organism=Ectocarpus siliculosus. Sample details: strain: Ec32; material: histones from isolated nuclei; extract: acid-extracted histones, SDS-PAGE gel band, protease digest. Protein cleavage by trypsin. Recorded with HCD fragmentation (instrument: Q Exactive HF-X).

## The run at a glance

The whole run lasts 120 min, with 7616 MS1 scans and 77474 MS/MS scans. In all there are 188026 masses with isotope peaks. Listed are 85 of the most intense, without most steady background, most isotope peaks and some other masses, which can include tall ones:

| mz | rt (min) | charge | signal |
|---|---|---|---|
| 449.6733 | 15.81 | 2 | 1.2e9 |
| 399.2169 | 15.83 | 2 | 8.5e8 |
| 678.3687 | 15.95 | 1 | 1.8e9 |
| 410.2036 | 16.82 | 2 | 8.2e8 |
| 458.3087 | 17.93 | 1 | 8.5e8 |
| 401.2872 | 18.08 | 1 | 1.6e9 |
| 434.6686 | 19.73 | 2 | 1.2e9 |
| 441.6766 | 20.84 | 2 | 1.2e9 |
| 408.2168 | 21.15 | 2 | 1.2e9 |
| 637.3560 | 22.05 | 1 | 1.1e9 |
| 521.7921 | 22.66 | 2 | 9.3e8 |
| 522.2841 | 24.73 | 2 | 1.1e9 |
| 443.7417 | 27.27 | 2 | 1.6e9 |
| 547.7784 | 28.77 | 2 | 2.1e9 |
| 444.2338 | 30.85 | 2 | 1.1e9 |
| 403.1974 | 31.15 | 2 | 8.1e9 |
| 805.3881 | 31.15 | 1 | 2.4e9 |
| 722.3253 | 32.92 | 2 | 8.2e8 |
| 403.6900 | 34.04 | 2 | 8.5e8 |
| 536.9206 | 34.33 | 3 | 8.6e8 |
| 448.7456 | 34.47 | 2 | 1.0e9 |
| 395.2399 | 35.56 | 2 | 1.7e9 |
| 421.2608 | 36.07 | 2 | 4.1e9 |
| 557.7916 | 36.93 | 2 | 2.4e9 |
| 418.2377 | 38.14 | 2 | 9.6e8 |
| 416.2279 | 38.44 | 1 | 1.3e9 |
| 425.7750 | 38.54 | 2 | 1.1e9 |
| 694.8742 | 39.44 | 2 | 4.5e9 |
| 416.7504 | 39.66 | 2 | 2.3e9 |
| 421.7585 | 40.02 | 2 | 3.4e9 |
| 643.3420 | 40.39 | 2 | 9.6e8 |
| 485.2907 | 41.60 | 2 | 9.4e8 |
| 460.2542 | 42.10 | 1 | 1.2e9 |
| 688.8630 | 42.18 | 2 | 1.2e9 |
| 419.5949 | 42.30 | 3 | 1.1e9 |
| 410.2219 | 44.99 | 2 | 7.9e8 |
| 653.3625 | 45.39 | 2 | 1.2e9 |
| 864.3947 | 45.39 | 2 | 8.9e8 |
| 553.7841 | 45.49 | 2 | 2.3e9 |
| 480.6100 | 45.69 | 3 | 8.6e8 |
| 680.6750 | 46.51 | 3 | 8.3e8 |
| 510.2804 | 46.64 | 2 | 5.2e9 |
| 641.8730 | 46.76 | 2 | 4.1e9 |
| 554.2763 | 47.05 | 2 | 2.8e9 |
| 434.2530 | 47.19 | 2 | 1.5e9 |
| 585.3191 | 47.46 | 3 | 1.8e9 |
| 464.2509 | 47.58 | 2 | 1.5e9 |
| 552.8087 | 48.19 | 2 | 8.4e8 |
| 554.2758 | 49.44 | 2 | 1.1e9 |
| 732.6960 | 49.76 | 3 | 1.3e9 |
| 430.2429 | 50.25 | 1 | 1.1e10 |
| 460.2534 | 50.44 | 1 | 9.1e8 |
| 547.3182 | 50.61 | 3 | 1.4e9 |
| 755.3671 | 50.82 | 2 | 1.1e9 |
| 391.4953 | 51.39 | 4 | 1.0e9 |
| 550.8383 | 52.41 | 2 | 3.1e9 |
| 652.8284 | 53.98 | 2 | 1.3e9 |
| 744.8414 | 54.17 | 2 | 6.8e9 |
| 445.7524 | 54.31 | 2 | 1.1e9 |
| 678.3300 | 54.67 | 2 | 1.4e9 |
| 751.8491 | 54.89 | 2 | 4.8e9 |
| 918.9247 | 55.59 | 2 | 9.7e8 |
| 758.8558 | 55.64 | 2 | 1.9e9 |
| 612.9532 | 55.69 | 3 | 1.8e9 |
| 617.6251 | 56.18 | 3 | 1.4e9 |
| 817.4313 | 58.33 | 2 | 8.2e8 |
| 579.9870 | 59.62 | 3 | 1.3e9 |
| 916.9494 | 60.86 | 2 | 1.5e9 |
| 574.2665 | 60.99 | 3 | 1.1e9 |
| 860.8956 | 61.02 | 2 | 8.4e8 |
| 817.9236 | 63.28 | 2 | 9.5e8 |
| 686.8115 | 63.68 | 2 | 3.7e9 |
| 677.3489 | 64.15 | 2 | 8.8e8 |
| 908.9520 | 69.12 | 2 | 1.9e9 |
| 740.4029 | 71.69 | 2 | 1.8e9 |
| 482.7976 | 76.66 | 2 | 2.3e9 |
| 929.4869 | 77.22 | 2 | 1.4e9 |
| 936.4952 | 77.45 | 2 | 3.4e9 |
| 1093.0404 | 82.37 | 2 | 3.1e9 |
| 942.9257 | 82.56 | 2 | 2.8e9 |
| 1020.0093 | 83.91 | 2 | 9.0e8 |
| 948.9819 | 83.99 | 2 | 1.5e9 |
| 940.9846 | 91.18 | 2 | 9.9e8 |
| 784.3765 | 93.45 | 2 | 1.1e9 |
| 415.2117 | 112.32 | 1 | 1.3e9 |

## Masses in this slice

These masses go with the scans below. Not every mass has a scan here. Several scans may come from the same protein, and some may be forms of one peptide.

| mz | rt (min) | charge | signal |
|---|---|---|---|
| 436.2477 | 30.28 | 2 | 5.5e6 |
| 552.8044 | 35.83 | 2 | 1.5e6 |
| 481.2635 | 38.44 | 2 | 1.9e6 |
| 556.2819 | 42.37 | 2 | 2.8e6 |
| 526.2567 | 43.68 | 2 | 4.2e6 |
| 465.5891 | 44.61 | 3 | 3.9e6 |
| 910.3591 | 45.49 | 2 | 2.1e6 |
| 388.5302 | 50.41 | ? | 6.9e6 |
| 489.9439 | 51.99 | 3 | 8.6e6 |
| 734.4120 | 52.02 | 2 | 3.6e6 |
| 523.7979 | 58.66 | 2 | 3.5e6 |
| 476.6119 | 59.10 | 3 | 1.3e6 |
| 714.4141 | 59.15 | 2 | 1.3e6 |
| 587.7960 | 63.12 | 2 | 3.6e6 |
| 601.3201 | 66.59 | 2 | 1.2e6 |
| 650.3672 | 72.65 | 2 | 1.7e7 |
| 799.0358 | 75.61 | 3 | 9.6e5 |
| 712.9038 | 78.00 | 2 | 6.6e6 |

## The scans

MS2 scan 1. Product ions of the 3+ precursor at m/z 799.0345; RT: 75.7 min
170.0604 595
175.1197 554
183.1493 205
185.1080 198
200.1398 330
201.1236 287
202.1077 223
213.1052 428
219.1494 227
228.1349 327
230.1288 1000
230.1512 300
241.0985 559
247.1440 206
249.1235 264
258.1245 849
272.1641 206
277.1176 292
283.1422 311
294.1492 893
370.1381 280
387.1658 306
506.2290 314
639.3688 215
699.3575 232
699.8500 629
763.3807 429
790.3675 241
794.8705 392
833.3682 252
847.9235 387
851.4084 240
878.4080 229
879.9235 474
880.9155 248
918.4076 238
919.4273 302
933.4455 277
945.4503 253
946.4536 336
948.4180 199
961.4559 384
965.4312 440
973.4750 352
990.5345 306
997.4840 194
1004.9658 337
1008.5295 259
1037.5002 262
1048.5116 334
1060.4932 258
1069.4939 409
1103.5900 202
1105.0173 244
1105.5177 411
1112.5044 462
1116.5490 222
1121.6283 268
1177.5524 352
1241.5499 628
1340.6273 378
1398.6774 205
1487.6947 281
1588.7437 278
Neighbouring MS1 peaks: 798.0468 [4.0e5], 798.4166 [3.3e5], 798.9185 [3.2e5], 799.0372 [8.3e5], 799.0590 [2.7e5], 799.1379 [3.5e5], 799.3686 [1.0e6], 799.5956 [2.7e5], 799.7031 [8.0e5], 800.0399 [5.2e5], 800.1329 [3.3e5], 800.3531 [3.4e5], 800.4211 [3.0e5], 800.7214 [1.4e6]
Best hit: WAESYGLTFVEFSDRTPDM(+15.99)K (confidence 99%)
Fragment annotation: 219.1494 internal FV-CO, 230.1288 a2, 230.1512 y2-CH4SO, 247.1440 internal FV, 249.1235 internal TF, 258.1245 b2, 277.1176 y2-NH3, 294.1492 y2, 387.1658 b3, 506.2290 y4, 763.3807 y6, 794.8705 y13++, 847.9235 y15-CH4SO++, 851.4084 y14++, 878.4080 y7, 879.9235 y15++, 945.4503 b16++, 948.4180 y8-NH3, 961.4559 y16++, 965.4312 y8, 1004.9658 y17++, 1037.5002 y18-CH4SO++, 1048.5116 y9-CH4SO, 1060.4932 y18-H2O++, 1069.4939 y18++, 1105.0173 y19++, 1105.5177 y19++ 13C, 1112.5044 y9, 1177.5524 y10-CH4SO, 1241.5499 y10, 1340.6273 y11, 1487.6947 y12, 1588.7437 y13

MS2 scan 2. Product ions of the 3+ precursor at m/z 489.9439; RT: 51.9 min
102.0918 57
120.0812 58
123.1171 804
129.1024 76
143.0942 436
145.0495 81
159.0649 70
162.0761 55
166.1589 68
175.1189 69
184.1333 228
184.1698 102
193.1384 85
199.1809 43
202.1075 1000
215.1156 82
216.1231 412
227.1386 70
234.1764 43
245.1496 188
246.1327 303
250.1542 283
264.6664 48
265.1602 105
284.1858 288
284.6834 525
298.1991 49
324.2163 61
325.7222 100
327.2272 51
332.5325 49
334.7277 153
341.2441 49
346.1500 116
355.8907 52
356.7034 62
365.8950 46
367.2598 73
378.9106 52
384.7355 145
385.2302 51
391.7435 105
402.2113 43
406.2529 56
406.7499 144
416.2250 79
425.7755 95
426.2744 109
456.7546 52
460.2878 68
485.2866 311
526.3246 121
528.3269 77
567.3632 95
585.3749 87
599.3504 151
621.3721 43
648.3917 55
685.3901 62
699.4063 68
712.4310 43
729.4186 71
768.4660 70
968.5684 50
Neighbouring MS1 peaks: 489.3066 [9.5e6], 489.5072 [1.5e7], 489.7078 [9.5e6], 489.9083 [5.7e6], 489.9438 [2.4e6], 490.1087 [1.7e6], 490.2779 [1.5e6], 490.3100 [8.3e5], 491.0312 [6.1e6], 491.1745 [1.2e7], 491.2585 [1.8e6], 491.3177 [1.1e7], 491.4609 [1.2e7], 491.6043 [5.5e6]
Best hit: LNAEEAKLPVLDR (confidence 90%)
Fragment annotation: 175.1189 y1, 599.3504 y5, 712.4310 y6

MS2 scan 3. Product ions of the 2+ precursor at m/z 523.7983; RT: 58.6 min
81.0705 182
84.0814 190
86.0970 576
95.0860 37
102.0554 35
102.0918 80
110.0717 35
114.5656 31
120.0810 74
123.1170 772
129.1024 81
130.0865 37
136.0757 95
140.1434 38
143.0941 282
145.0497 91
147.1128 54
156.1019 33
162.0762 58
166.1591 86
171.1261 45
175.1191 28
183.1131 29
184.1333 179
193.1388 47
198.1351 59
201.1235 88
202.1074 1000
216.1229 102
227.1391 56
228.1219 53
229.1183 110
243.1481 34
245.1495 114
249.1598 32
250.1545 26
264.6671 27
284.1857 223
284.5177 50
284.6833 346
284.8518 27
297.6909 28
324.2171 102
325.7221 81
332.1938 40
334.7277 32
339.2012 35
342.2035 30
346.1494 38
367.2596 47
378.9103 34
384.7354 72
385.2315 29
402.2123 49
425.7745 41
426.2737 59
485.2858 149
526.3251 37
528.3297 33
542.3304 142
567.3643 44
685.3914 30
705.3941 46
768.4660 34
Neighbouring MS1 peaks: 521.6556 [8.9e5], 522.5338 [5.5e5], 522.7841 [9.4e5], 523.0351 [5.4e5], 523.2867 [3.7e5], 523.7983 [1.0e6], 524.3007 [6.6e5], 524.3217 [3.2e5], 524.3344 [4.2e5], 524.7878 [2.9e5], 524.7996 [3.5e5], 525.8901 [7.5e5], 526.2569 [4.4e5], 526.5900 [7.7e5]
Best hit: IDIYPLQGK (confidence 99%)
Fragment annotation: 84.0814 immonium K-NH3, 86.0970 immonium L/I, 129.1024 y1-H2O, 130.0865 y1-NH3, 136.0757 immonium Y, 147.1128 y1, 201.1235 a2, 229.1183 b2, 332.1938 y3, 342.2035 b3, 542.3304 y5, 705.3941 y6

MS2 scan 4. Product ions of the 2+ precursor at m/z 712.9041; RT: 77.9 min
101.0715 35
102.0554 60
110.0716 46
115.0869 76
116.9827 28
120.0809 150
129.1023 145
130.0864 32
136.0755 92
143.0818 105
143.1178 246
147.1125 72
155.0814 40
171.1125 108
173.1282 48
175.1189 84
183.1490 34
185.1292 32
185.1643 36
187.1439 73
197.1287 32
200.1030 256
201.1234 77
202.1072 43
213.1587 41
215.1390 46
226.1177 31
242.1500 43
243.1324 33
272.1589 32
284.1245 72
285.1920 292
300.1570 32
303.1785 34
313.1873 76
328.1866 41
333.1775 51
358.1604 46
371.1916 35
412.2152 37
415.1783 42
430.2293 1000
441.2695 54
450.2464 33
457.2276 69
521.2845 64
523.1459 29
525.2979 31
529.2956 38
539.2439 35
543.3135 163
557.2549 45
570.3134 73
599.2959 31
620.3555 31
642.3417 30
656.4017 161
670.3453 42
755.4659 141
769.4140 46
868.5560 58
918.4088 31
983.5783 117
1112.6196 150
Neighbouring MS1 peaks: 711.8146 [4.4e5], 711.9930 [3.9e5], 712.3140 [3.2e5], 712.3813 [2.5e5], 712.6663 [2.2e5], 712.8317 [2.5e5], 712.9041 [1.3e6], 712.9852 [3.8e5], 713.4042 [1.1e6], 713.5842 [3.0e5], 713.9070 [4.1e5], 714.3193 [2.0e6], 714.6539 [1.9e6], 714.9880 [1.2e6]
Best hit: AAGIEDLVIIPGEK (confidence 99%)
Fragment annotation: 102.0554 immonium E, 115.0869 a2, 129.1023 y1-H2O, 130.0864 y1-NH3, 143.0818 b2, 143.1178 internal GI-CO, 147.1125 y1, 155.0814 internal PG, 171.1125 internal GI, 185.1643 internal LV-CO, 200.1030 b3, 213.1587 internal LV, 215.1390 internal IE-CO, 242.1500 internal AGI, 243.1324 internal IE, 284.1245 internal PGE, 285.1920 a4, 300.1570 internal GIE, 313.1873 b4, 328.1866 internal DLV, 333.1775 y3, 358.1604 internal IED, 371.1916 internal AGIE, 412.2152 y4-H2O, 430.2293 y4, 441.2695 internal DLVI, 457.2276 internal EDLV, 525.2979 y5-H2O, 539.2439 b6-H2O, 543.3135 y5, 557.2549 b6, 642.3417 a7, 656.4017 y6, 670.3453 b7, 755.4659 y7, 769.4140 b8, 868.5560 y8, 983.5783 y9, 1112.6196 y10

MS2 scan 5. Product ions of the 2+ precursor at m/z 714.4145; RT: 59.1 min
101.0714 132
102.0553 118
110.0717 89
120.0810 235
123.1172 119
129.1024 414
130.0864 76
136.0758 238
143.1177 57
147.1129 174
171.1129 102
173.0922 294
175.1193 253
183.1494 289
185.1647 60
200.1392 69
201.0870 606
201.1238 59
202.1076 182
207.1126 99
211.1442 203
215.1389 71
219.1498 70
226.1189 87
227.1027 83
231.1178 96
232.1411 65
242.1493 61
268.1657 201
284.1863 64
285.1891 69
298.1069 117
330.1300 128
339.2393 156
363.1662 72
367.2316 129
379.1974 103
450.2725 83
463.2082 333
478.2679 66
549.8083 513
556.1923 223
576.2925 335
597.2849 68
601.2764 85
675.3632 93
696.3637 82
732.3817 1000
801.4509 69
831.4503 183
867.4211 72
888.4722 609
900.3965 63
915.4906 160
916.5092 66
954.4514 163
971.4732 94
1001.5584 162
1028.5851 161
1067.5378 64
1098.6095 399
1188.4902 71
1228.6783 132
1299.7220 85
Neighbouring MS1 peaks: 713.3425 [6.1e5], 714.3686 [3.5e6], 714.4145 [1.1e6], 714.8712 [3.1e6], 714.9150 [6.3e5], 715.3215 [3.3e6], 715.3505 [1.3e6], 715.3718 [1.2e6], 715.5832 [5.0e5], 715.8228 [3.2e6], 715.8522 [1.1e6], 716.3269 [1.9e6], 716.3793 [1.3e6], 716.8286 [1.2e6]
Best hit: KASILNAEELLAR (confidence 90%)
Fragment annotation: 102.0553 immonium E, 175.1193 y1, 200.1392 b2, 801.4509 y7, 915.4906 y8, 1028.5851 y9, 1228.6783 y11, 1299.7220 y12
Probably co-isolated: SFQISGSGFVDGTK (2+, m/z 715.35): 147.1129 y1, 363.1662 b3, 867.4211 y9, 954.4514 y10, 1067.5378 y11

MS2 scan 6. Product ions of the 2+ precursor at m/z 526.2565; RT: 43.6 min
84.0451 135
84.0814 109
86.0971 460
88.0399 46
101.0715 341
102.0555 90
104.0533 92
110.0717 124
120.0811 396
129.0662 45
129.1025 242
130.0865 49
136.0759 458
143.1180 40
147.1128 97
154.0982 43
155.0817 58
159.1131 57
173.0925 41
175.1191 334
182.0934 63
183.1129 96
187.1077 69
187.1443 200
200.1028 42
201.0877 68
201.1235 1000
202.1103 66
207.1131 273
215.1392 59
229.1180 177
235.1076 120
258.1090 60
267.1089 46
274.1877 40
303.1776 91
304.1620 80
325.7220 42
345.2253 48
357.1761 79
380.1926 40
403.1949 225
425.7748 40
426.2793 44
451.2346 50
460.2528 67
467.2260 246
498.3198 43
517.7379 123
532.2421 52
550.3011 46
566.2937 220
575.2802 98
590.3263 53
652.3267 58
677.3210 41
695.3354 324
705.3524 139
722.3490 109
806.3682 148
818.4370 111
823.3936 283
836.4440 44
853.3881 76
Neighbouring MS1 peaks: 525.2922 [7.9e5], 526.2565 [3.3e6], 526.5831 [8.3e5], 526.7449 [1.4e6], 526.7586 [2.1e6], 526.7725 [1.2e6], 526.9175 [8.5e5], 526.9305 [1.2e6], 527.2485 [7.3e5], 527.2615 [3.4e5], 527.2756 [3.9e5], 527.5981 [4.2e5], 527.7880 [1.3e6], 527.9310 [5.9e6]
Best hit: DLQEVYER (confidence 99%)
Fragment annotation: 84.0451 immonium E-H2O, 86.0971 immonium L/I, 88.0399 a1, 101.0715 immonium Q, 102.0555 immonium E, 136.0759 immonium Y, 175.1191 y1, 201.1235 a2, 229.1180 b2, 258.1090 internal QE, 304.1620 y2, 357.1761 b3, 403.1949 y6-H2O++, 467.2260 y3, 517.7379 precursor-NH3++, 566.2937 y4, 677.3210 y5-H2O, 695.3354 y5, 806.3682 y6-NH3, 823.3936 y6
Probably co-isolated: QAMFDDAVR (2+, m/z 526.74): 200.1028 b2, 274.1877 y2, 345.2253 y3, 460.2528 y4, 575.2802 y5, 722.3490 y6, 853.3881 y7

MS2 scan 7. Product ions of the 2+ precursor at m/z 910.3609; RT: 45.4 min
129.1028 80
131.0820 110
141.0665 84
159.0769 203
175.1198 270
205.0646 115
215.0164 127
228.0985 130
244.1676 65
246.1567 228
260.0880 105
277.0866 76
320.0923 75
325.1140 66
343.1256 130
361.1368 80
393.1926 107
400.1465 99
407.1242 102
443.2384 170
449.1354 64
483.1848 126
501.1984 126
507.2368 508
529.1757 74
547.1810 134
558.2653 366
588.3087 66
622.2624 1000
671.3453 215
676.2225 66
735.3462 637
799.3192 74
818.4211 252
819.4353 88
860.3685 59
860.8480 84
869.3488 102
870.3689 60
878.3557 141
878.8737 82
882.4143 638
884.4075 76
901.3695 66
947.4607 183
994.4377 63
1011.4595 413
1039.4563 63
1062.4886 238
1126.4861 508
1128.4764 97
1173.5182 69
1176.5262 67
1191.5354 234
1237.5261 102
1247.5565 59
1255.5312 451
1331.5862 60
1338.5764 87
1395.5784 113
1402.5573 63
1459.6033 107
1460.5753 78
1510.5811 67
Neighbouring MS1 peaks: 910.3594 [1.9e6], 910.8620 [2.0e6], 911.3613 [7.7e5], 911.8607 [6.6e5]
Best hit: GTSDGM(+15.99)EDEFIDNM(+15.99)AR (confidence 99%)
Fragment annotation: 131.0820 a2, 141.0665 b2-H2O, 159.0769 b2, 175.1198 y1, 205.0646 internal GM(+15.99), 228.0985 b3-H2O, 246.1567 y2, 260.0880 internal SDG, 277.0866 internal M(+15.99)E, 320.0923 internal DGM(+15.99), 343.1256 b4-H2O, 361.1368 b4, 393.1926 y3, 400.1465 b5-H2O, 407.1242 internal SDGM(+15.99), 443.2384 y4-CH4SO, 449.1354 internal DGM(+15.99)E, 501.1984 b6-CH4SO, 507.2368 y4, 547.1810 b6-H2O, 558.2653 y5-CH4SO, 622.2624 y5, 671.3453 y6-CH4SO, 676.2225 b7-H2O, 735.3462 y6, 818.4211 y7-CH4SO, 882.4143 y7, 947.4607 y8-CH4SO, 994.4377 y8-NH3, 1011.4595 y8, 1062.4886 y9-CH4SO, 1126.4861 y9, 1191.5354 y10-CH4SO, 1237.5261 y10-H2O, 1255.5312 y10, 1402.5573 y11

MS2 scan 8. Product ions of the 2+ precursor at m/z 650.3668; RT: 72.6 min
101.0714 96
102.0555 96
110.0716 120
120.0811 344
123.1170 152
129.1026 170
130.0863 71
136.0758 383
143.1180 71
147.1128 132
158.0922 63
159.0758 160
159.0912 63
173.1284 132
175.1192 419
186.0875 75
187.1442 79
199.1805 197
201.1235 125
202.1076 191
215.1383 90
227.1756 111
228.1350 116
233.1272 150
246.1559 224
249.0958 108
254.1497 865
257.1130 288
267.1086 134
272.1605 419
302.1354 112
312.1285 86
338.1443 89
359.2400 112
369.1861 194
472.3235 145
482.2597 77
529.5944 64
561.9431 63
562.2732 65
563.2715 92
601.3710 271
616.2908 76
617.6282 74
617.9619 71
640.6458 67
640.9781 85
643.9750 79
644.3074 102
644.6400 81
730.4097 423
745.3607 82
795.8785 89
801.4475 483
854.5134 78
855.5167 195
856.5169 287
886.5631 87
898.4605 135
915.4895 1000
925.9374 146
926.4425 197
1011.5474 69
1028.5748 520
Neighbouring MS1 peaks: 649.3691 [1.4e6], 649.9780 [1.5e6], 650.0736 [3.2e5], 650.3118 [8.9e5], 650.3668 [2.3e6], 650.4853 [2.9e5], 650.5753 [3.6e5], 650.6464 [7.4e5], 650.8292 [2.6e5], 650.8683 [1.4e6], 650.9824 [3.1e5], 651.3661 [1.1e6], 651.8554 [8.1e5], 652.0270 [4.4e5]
Against scan 5, this peptide measures about 128.10 Da lighter. Shared peaks include scan 5's y1, y7, y8 and y9.
Best hit: ASILNAEELLAR (confidence 99%)
Fragment annotation: 102.0555 immonium E, 158.0922 y1-NH3, 159.0758 b2, 173.1284 internal SI-CO, 175.1192 y1, 186.0875 internal NA, 199.1805 internal IL-CO, 201.1235 internal SI, 227.1756 internal IL, 228.1350 internal LN, 246.1559 y2, 254.1497 b3-H2O, 272.1605 b3, 359.2400 y3, 472.3235 y4, 482.2597 b5-NH3, 601.3710 y5, 730.4097 y6, 801.4475 y7, 898.4605 y8-NH3, 915.4895 y8, 1011.5474 y9-NH3, 1028.5748 y9

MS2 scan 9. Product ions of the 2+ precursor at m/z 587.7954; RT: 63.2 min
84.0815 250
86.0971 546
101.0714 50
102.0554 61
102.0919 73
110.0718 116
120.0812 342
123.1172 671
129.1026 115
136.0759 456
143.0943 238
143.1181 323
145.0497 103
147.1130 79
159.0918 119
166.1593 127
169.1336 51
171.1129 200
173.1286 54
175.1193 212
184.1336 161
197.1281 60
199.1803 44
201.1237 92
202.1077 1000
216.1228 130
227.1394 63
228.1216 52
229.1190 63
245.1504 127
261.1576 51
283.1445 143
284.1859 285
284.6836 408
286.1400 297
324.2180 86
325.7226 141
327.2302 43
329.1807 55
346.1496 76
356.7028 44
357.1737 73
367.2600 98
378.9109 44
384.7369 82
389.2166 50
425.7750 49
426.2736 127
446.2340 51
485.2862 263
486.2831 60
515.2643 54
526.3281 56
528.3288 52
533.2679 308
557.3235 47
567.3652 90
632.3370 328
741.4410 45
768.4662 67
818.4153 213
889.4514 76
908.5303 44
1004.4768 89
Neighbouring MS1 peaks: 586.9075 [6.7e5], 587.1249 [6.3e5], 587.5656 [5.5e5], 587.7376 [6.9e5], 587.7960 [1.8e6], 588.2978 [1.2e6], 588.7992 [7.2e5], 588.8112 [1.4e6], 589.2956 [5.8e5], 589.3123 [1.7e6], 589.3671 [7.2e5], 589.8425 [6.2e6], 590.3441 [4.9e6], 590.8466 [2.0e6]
Best hit: GLDAWVSAAER (confidence 99%)
Fragment annotation: 86.0971 immonium L/I, 102.0554 immonium E, 143.1181 a2, 159.0918 immonium W, 171.1129 b2, 175.1193 y1, 286.1400 b3, 329.1807 a4, 357.1737 b4, 446.2340 y4, 533.2679 y5, 632.3370 y6, 818.4153 y7, 889.4514 y8, 1004.4768 y9

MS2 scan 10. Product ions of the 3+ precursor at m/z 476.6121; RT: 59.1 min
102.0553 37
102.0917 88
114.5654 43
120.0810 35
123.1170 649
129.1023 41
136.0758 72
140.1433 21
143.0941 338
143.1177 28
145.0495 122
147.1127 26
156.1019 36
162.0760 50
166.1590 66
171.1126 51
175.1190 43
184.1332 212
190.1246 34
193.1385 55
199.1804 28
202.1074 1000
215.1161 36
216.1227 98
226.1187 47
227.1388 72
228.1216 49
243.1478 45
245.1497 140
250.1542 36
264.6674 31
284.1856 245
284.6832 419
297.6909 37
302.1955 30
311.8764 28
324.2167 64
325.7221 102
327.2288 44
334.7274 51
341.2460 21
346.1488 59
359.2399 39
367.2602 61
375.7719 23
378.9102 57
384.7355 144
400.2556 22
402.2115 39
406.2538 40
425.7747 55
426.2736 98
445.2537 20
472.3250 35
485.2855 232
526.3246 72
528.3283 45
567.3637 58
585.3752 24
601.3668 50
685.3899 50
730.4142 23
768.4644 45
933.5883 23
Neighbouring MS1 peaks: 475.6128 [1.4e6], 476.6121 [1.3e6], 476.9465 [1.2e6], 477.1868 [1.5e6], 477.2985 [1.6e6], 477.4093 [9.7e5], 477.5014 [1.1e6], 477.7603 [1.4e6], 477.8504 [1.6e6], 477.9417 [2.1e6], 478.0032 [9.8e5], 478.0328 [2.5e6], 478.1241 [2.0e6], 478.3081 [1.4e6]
Relative to scan 8, the neutral mass is about 128.10 Da heavier. Shared peaks include that scan's y1, y3, y4, y5 and y6. Shifted by that mass: scan 8's b3 to 400.2556 (b4 here).
Best hit: KASILNAEELLAR (confidence 90%)
Fragment annotation: 102.0553 immonium E, 175.1190 y1, 359.2399 y3, 400.2556 b4, 472.3250 y4, 601.3668 y5, 730.4142 y6

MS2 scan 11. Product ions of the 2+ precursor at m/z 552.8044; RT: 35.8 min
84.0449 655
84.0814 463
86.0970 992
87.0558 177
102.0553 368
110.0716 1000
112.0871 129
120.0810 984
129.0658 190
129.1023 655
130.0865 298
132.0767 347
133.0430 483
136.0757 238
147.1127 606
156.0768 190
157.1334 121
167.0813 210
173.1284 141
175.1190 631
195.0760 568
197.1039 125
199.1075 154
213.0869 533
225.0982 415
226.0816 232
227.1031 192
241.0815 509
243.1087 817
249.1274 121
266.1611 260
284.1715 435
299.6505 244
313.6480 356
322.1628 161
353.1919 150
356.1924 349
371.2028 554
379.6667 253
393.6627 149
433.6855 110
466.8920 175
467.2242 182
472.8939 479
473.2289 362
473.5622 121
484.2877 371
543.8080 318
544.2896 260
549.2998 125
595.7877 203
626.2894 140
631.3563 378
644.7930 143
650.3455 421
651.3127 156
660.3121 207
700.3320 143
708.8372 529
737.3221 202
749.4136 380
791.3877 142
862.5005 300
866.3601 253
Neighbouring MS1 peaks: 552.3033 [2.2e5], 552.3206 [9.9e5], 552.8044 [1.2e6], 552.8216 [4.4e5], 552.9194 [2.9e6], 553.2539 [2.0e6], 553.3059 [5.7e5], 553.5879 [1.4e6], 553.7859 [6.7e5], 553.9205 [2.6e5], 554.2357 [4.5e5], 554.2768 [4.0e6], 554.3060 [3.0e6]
Best hit: NQLVTSVTSR (confidence 99%)
Fragment annotation: 84.0449 immonium Q-NH3, 86.0970 immonium L/I, 87.0558 a1, 112.0871 immonium R-NH3, 175.1190 y1, 225.0982 b2-H2O, 226.0816 b2-NH3, 243.1087 b2, 356.1924 b3, 544.2896 precursor-NH3++, 549.2998 y5, 650.3455 y6, 749.4136 y7, 862.5005 y8

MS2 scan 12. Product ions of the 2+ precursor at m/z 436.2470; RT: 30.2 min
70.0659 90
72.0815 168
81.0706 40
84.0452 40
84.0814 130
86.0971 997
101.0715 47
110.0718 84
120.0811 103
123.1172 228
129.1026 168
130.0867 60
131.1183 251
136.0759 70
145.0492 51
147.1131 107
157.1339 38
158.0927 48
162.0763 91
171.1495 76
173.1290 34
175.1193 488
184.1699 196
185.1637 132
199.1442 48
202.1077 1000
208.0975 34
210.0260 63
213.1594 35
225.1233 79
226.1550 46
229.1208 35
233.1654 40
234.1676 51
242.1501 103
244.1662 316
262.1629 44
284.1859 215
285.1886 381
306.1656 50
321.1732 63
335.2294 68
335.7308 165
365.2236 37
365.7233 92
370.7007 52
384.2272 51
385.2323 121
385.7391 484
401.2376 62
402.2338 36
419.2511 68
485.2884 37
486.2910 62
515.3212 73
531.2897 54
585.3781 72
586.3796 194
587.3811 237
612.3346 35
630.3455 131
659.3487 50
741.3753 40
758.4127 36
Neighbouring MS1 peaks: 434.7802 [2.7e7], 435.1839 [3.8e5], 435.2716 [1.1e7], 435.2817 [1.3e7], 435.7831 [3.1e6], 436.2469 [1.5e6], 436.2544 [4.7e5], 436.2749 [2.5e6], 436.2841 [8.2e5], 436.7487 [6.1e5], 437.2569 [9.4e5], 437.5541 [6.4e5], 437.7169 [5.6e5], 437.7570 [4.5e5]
Best hit: LQDLGTPK (confidence 99%)
Fragment annotation: 70.0659 immonium P, 84.0452 immonium Q-NH3, 84.0814 immonium K-NH3, 86.0971 immonium L/I, 101.0715 immonium Q, 129.1026 y1-H2O, 130.0867 y1-NH3, 147.1131 y1, 225.1233 b2-NH3, 226.1550 y2-H2O, 242.1501 b2, 244.1662 y2, 370.7007 y7-H2O++, 384.2272 y4-H2O, 402.2338 y4, 515.3212 y5, 612.3346 y6-H2O, 630.3455 y6, 741.3753 y7-NH3, 758.4127 y7

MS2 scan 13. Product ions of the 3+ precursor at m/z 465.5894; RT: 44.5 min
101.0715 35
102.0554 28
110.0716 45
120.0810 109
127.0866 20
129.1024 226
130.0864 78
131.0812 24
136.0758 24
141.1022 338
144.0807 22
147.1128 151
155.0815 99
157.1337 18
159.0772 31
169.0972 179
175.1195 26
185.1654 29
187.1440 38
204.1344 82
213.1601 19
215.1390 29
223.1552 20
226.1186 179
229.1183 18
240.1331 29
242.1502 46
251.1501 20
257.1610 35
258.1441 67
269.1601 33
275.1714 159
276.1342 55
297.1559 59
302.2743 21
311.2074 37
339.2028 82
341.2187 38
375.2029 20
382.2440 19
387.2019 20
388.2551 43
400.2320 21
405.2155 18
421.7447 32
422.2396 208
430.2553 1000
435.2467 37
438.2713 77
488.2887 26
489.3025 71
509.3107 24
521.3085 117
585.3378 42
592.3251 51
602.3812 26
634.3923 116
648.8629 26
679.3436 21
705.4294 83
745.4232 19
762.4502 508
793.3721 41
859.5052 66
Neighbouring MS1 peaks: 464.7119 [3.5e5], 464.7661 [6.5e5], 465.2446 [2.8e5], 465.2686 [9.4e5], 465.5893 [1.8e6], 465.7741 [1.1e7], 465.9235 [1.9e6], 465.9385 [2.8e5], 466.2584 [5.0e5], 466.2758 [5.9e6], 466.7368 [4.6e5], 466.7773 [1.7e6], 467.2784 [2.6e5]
Best hit: TGFKETELTLAGK (confidence 99%)
Fragment annotation: 102.0554 immonium E, 120.0810 immonium F, 129.1024 y1-H2O, 130.0864 y1-NH3, 131.0812 a2, 147.1128 y1, 159.0772 b2, 204.1344 y2, 257.1610 y3-H2O, 258.1441 y3-NH3, 275.1714 y3, 388.2551 y4, 489.3025 y5, 602.3812 y6, 793.3721 b7
Probably co-isolated: APGALVFQK (2+, m/z 465.77): 169.0972 b2, 226.1186 b3, 297.1559 b4, 422.2396 y3, 509.3107 b6, 521.3085 y4, 634.3923 y5, 705.4294 y6, 762.4502 y7, 859.5052 y8

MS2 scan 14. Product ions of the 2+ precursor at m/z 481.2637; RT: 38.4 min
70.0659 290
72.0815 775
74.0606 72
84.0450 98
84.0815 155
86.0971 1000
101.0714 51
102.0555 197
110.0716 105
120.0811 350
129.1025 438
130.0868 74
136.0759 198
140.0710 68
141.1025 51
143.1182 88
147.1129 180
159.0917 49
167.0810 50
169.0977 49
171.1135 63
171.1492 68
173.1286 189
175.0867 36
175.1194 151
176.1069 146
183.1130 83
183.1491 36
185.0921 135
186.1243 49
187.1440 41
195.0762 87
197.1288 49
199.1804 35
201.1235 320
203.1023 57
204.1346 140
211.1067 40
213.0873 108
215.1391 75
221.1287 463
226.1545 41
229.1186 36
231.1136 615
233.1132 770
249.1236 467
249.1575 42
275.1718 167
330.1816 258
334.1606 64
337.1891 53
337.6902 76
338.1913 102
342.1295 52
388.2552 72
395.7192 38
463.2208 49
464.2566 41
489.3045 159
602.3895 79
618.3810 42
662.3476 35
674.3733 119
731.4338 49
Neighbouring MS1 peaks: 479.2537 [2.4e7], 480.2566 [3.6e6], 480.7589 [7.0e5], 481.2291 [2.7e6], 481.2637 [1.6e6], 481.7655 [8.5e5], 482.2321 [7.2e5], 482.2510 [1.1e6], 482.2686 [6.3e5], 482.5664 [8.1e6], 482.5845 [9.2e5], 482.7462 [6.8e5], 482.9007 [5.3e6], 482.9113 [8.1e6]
Against scan 13, the neutral mass is about 433.23 Da lighter. Recurring here: that scan's y1, y2, y3, y4, y5 and y6.
Best hit: ETELTLAGK (confidence 99%)
Fragment annotation: 74.0606 immonium T, 84.0450 immonium E-H2O, 84.0815 immonium K-NH3, 86.0971 immonium L/I, 102.0555 a1, 129.1025 y1-H2O, 130.0868 y1-NH3, 147.1129 y1, 186.1243 y2-H2O, 203.1023 a2, 204.1346 y2, 213.0873 b2-H2O, 275.1718 y3, 342.1295 b3-H2O, 388.2552 y4, 489.3045 y5, 602.3895 y6, 731.4338 y7

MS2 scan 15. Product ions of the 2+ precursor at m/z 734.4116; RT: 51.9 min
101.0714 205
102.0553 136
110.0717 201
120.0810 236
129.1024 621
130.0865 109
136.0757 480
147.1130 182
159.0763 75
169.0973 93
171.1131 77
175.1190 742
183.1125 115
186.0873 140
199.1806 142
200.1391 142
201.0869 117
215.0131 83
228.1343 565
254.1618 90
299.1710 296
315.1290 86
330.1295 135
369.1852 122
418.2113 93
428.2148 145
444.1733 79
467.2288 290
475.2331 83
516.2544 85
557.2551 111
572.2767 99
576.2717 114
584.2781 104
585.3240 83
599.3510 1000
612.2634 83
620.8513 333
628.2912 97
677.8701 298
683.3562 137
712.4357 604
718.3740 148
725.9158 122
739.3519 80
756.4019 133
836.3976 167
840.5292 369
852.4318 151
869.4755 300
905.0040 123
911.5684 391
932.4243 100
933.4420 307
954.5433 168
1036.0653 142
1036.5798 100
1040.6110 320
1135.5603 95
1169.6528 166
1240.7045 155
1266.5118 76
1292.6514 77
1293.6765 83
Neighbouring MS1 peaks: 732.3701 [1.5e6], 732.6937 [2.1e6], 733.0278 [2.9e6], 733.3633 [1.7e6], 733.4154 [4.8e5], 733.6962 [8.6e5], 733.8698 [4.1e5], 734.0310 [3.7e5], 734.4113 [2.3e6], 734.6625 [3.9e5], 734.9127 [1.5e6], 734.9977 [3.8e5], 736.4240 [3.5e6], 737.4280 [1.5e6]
The same neutral mass as scan 2, in a different charge state and at about the same time. The peaks in common include that scan's y1, y5 and y6.
Best hit: LNAEEAKLPVLDR (confidence 99%)
Fragment annotation: 102.0553 immonium E, 175.1190 y1, 186.0873 internal NA, 200.1391 a2, 201.0869 internal AE, 228.1343 b2, 299.1710 b3, 315.1290 internal NAE, 330.1295 internal AEE, 428.2148 b4, 444.1733 internal NAEE, 557.2551 b5, 585.3240 y10++, 599.3510 y5, 620.8513 y11++, 628.2912 b6, 677.8701 y12++, 712.4357 y6, 840.5292 y7, 869.4755 b8, 911.5684 y8, 1040.6110 y9, 1169.6528 y10

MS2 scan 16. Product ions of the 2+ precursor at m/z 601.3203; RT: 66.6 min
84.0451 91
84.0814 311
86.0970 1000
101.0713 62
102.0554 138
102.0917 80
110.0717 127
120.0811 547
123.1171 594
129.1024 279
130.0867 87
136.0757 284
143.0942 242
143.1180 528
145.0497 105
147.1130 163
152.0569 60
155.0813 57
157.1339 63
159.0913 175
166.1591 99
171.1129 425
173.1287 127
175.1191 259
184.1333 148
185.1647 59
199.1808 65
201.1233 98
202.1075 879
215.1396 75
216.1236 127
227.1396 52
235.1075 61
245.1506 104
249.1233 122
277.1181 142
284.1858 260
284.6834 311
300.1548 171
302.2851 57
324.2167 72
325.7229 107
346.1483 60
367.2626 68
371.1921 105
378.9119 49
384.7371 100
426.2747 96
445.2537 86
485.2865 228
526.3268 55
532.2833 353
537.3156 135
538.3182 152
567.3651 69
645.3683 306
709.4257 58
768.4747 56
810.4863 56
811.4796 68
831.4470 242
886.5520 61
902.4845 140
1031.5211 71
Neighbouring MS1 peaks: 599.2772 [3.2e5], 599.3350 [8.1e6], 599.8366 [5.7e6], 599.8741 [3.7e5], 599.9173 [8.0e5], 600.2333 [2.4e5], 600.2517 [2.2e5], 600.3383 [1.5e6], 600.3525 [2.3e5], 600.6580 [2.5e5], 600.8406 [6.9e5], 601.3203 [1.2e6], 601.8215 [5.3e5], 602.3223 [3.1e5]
Best hit: GIEAWISAAQR (confidence 99%)
Fragment annotation: 84.0451 immonium E-H2O, 86.0970 immonium L/I, 101.0713 immonium Q, 102.0554 immonium E, 143.1180 a2, 159.0913 immonium W, 171.1129 b2, 175.1191 y1, 300.1548 b3, 371.1921 b4, 445.2537 y4, 532.2833 y5, 645.3683 y6, 831.4470 y7, 902.4845 y8, 1031.5211 y9

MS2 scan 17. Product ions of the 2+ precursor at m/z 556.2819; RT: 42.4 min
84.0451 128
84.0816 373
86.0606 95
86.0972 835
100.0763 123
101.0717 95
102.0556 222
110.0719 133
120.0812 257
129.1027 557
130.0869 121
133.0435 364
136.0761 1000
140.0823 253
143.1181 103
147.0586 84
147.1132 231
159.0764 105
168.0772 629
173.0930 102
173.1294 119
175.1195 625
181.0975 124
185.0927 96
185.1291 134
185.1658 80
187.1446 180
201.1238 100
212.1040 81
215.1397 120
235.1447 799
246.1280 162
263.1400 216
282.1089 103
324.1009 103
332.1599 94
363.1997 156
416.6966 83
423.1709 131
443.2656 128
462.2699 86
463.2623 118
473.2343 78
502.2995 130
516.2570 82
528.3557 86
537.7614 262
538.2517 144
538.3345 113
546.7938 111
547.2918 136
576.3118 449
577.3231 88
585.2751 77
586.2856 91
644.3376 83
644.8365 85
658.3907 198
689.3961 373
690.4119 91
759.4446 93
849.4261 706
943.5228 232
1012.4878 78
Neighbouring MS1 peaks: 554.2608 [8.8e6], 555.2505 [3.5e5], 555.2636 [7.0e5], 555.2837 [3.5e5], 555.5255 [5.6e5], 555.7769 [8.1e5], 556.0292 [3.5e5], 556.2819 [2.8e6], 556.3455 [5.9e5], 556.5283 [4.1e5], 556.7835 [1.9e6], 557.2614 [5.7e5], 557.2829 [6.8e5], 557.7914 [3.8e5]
Best hit: VYC(+57.02)INVTSR (confidence 99%)
Fragment annotation: 86.0972 immonium L/I, 133.0435 immonium C(cam), 136.0761 immonium Y, 173.1294 internal VT-CO, 175.1195 y1, 201.1238 internal VT, 235.1447 a2, 263.1400 b2, 324.1009 internal YC(+57.02), 363.1997 y3, 423.1709 b3, 462.2699 y4, 576.3118 y5, 689.3961 y6, 849.4261 y7, 1012.4878 y8

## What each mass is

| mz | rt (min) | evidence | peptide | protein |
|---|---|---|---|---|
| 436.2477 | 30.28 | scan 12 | LQDLGTPK | Sarcosine-dimethylglycine methyltransferase (D7G5Z7) |
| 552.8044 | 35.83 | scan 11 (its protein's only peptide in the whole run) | NQLVTSVTSR | Protein kinase domain-containing protein (D7FX80) (rests on one peptide) |
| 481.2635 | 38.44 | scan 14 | ETELTLAGK | Ferredoxin (D8LBE9) |
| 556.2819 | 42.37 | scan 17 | VYC(+57.02)INVTSR | Sarcosine-dimethylglycine methyltransferase (D7G5Z7) |
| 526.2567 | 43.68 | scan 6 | DLQEVYER | Sarcosine-dimethylglycine methyltransferase (D7G5Z7) |
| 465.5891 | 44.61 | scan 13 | TGFKETELTLAGK | Ferredoxin (D8LBE9) |
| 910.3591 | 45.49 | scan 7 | GTSDGM(+15.99)EDEFIDNM(+15.99)AR | Sarcosine-dimethylglycine methyltransferase (D7G5Z7) |
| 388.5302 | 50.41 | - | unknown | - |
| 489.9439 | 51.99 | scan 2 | LNAEEAKLPVLDR | Sarcosine-dimethylglycine methyltransferase (D7G5Z7) |
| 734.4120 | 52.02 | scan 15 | LNAEEAKLPVLDR | Sarcosine-dimethylglycine methyltransferase (D7G5Z7) |
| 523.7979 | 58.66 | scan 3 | IDIYPLQGK | Ferredoxin (D8LBE9) |
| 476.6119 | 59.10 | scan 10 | KASILNAEELLAR | Sarcosine-dimethylglycine methyltransferase (D7G5Z7) |
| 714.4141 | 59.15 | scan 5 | KASILNAEELLAR | Sarcosine-dimethylglycine methyltransferase (D7G5Z7) |
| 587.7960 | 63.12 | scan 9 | GLDAWVSAAER | Sarcosine-dimethylglycine methyltransferase (D7G5Z7) |
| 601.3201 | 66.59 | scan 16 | GIEAWISAAQR | a variant or close relative of Sarcosine-dimethylglycine methyltransferase (D7G5Z7) |
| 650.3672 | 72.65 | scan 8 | ASILNAEELLAR | Sarcosine-dimethylglycine methyltransferase (D7G5Z7) |
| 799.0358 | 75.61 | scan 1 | WAESYGLTFVEFSDRTPDM(+15.99)K | Sarcosine-dimethylglycine methyltransferase (D7G5Z7) |
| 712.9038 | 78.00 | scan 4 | AAGIEDLVIIPGEK | Sarcosine-dimethylglycine methyltransferase (D7G5Z7) |

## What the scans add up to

- Scans 1, 2, 4, 5, 6, 7, 8, 9, 10, 12, 15, 16 and 17: 11 peptides of Sarcosine-dimethylglycine methyltransferase (Esi_0700_0001, D7G5Z7) or of its close relatives.
- Scans 3, 13 and 14: 3 peptides of Ferredoxin (Esi_0000_0408, D8LBE9). These scans cover residues 65-77 and 89-97 of its 159 residues.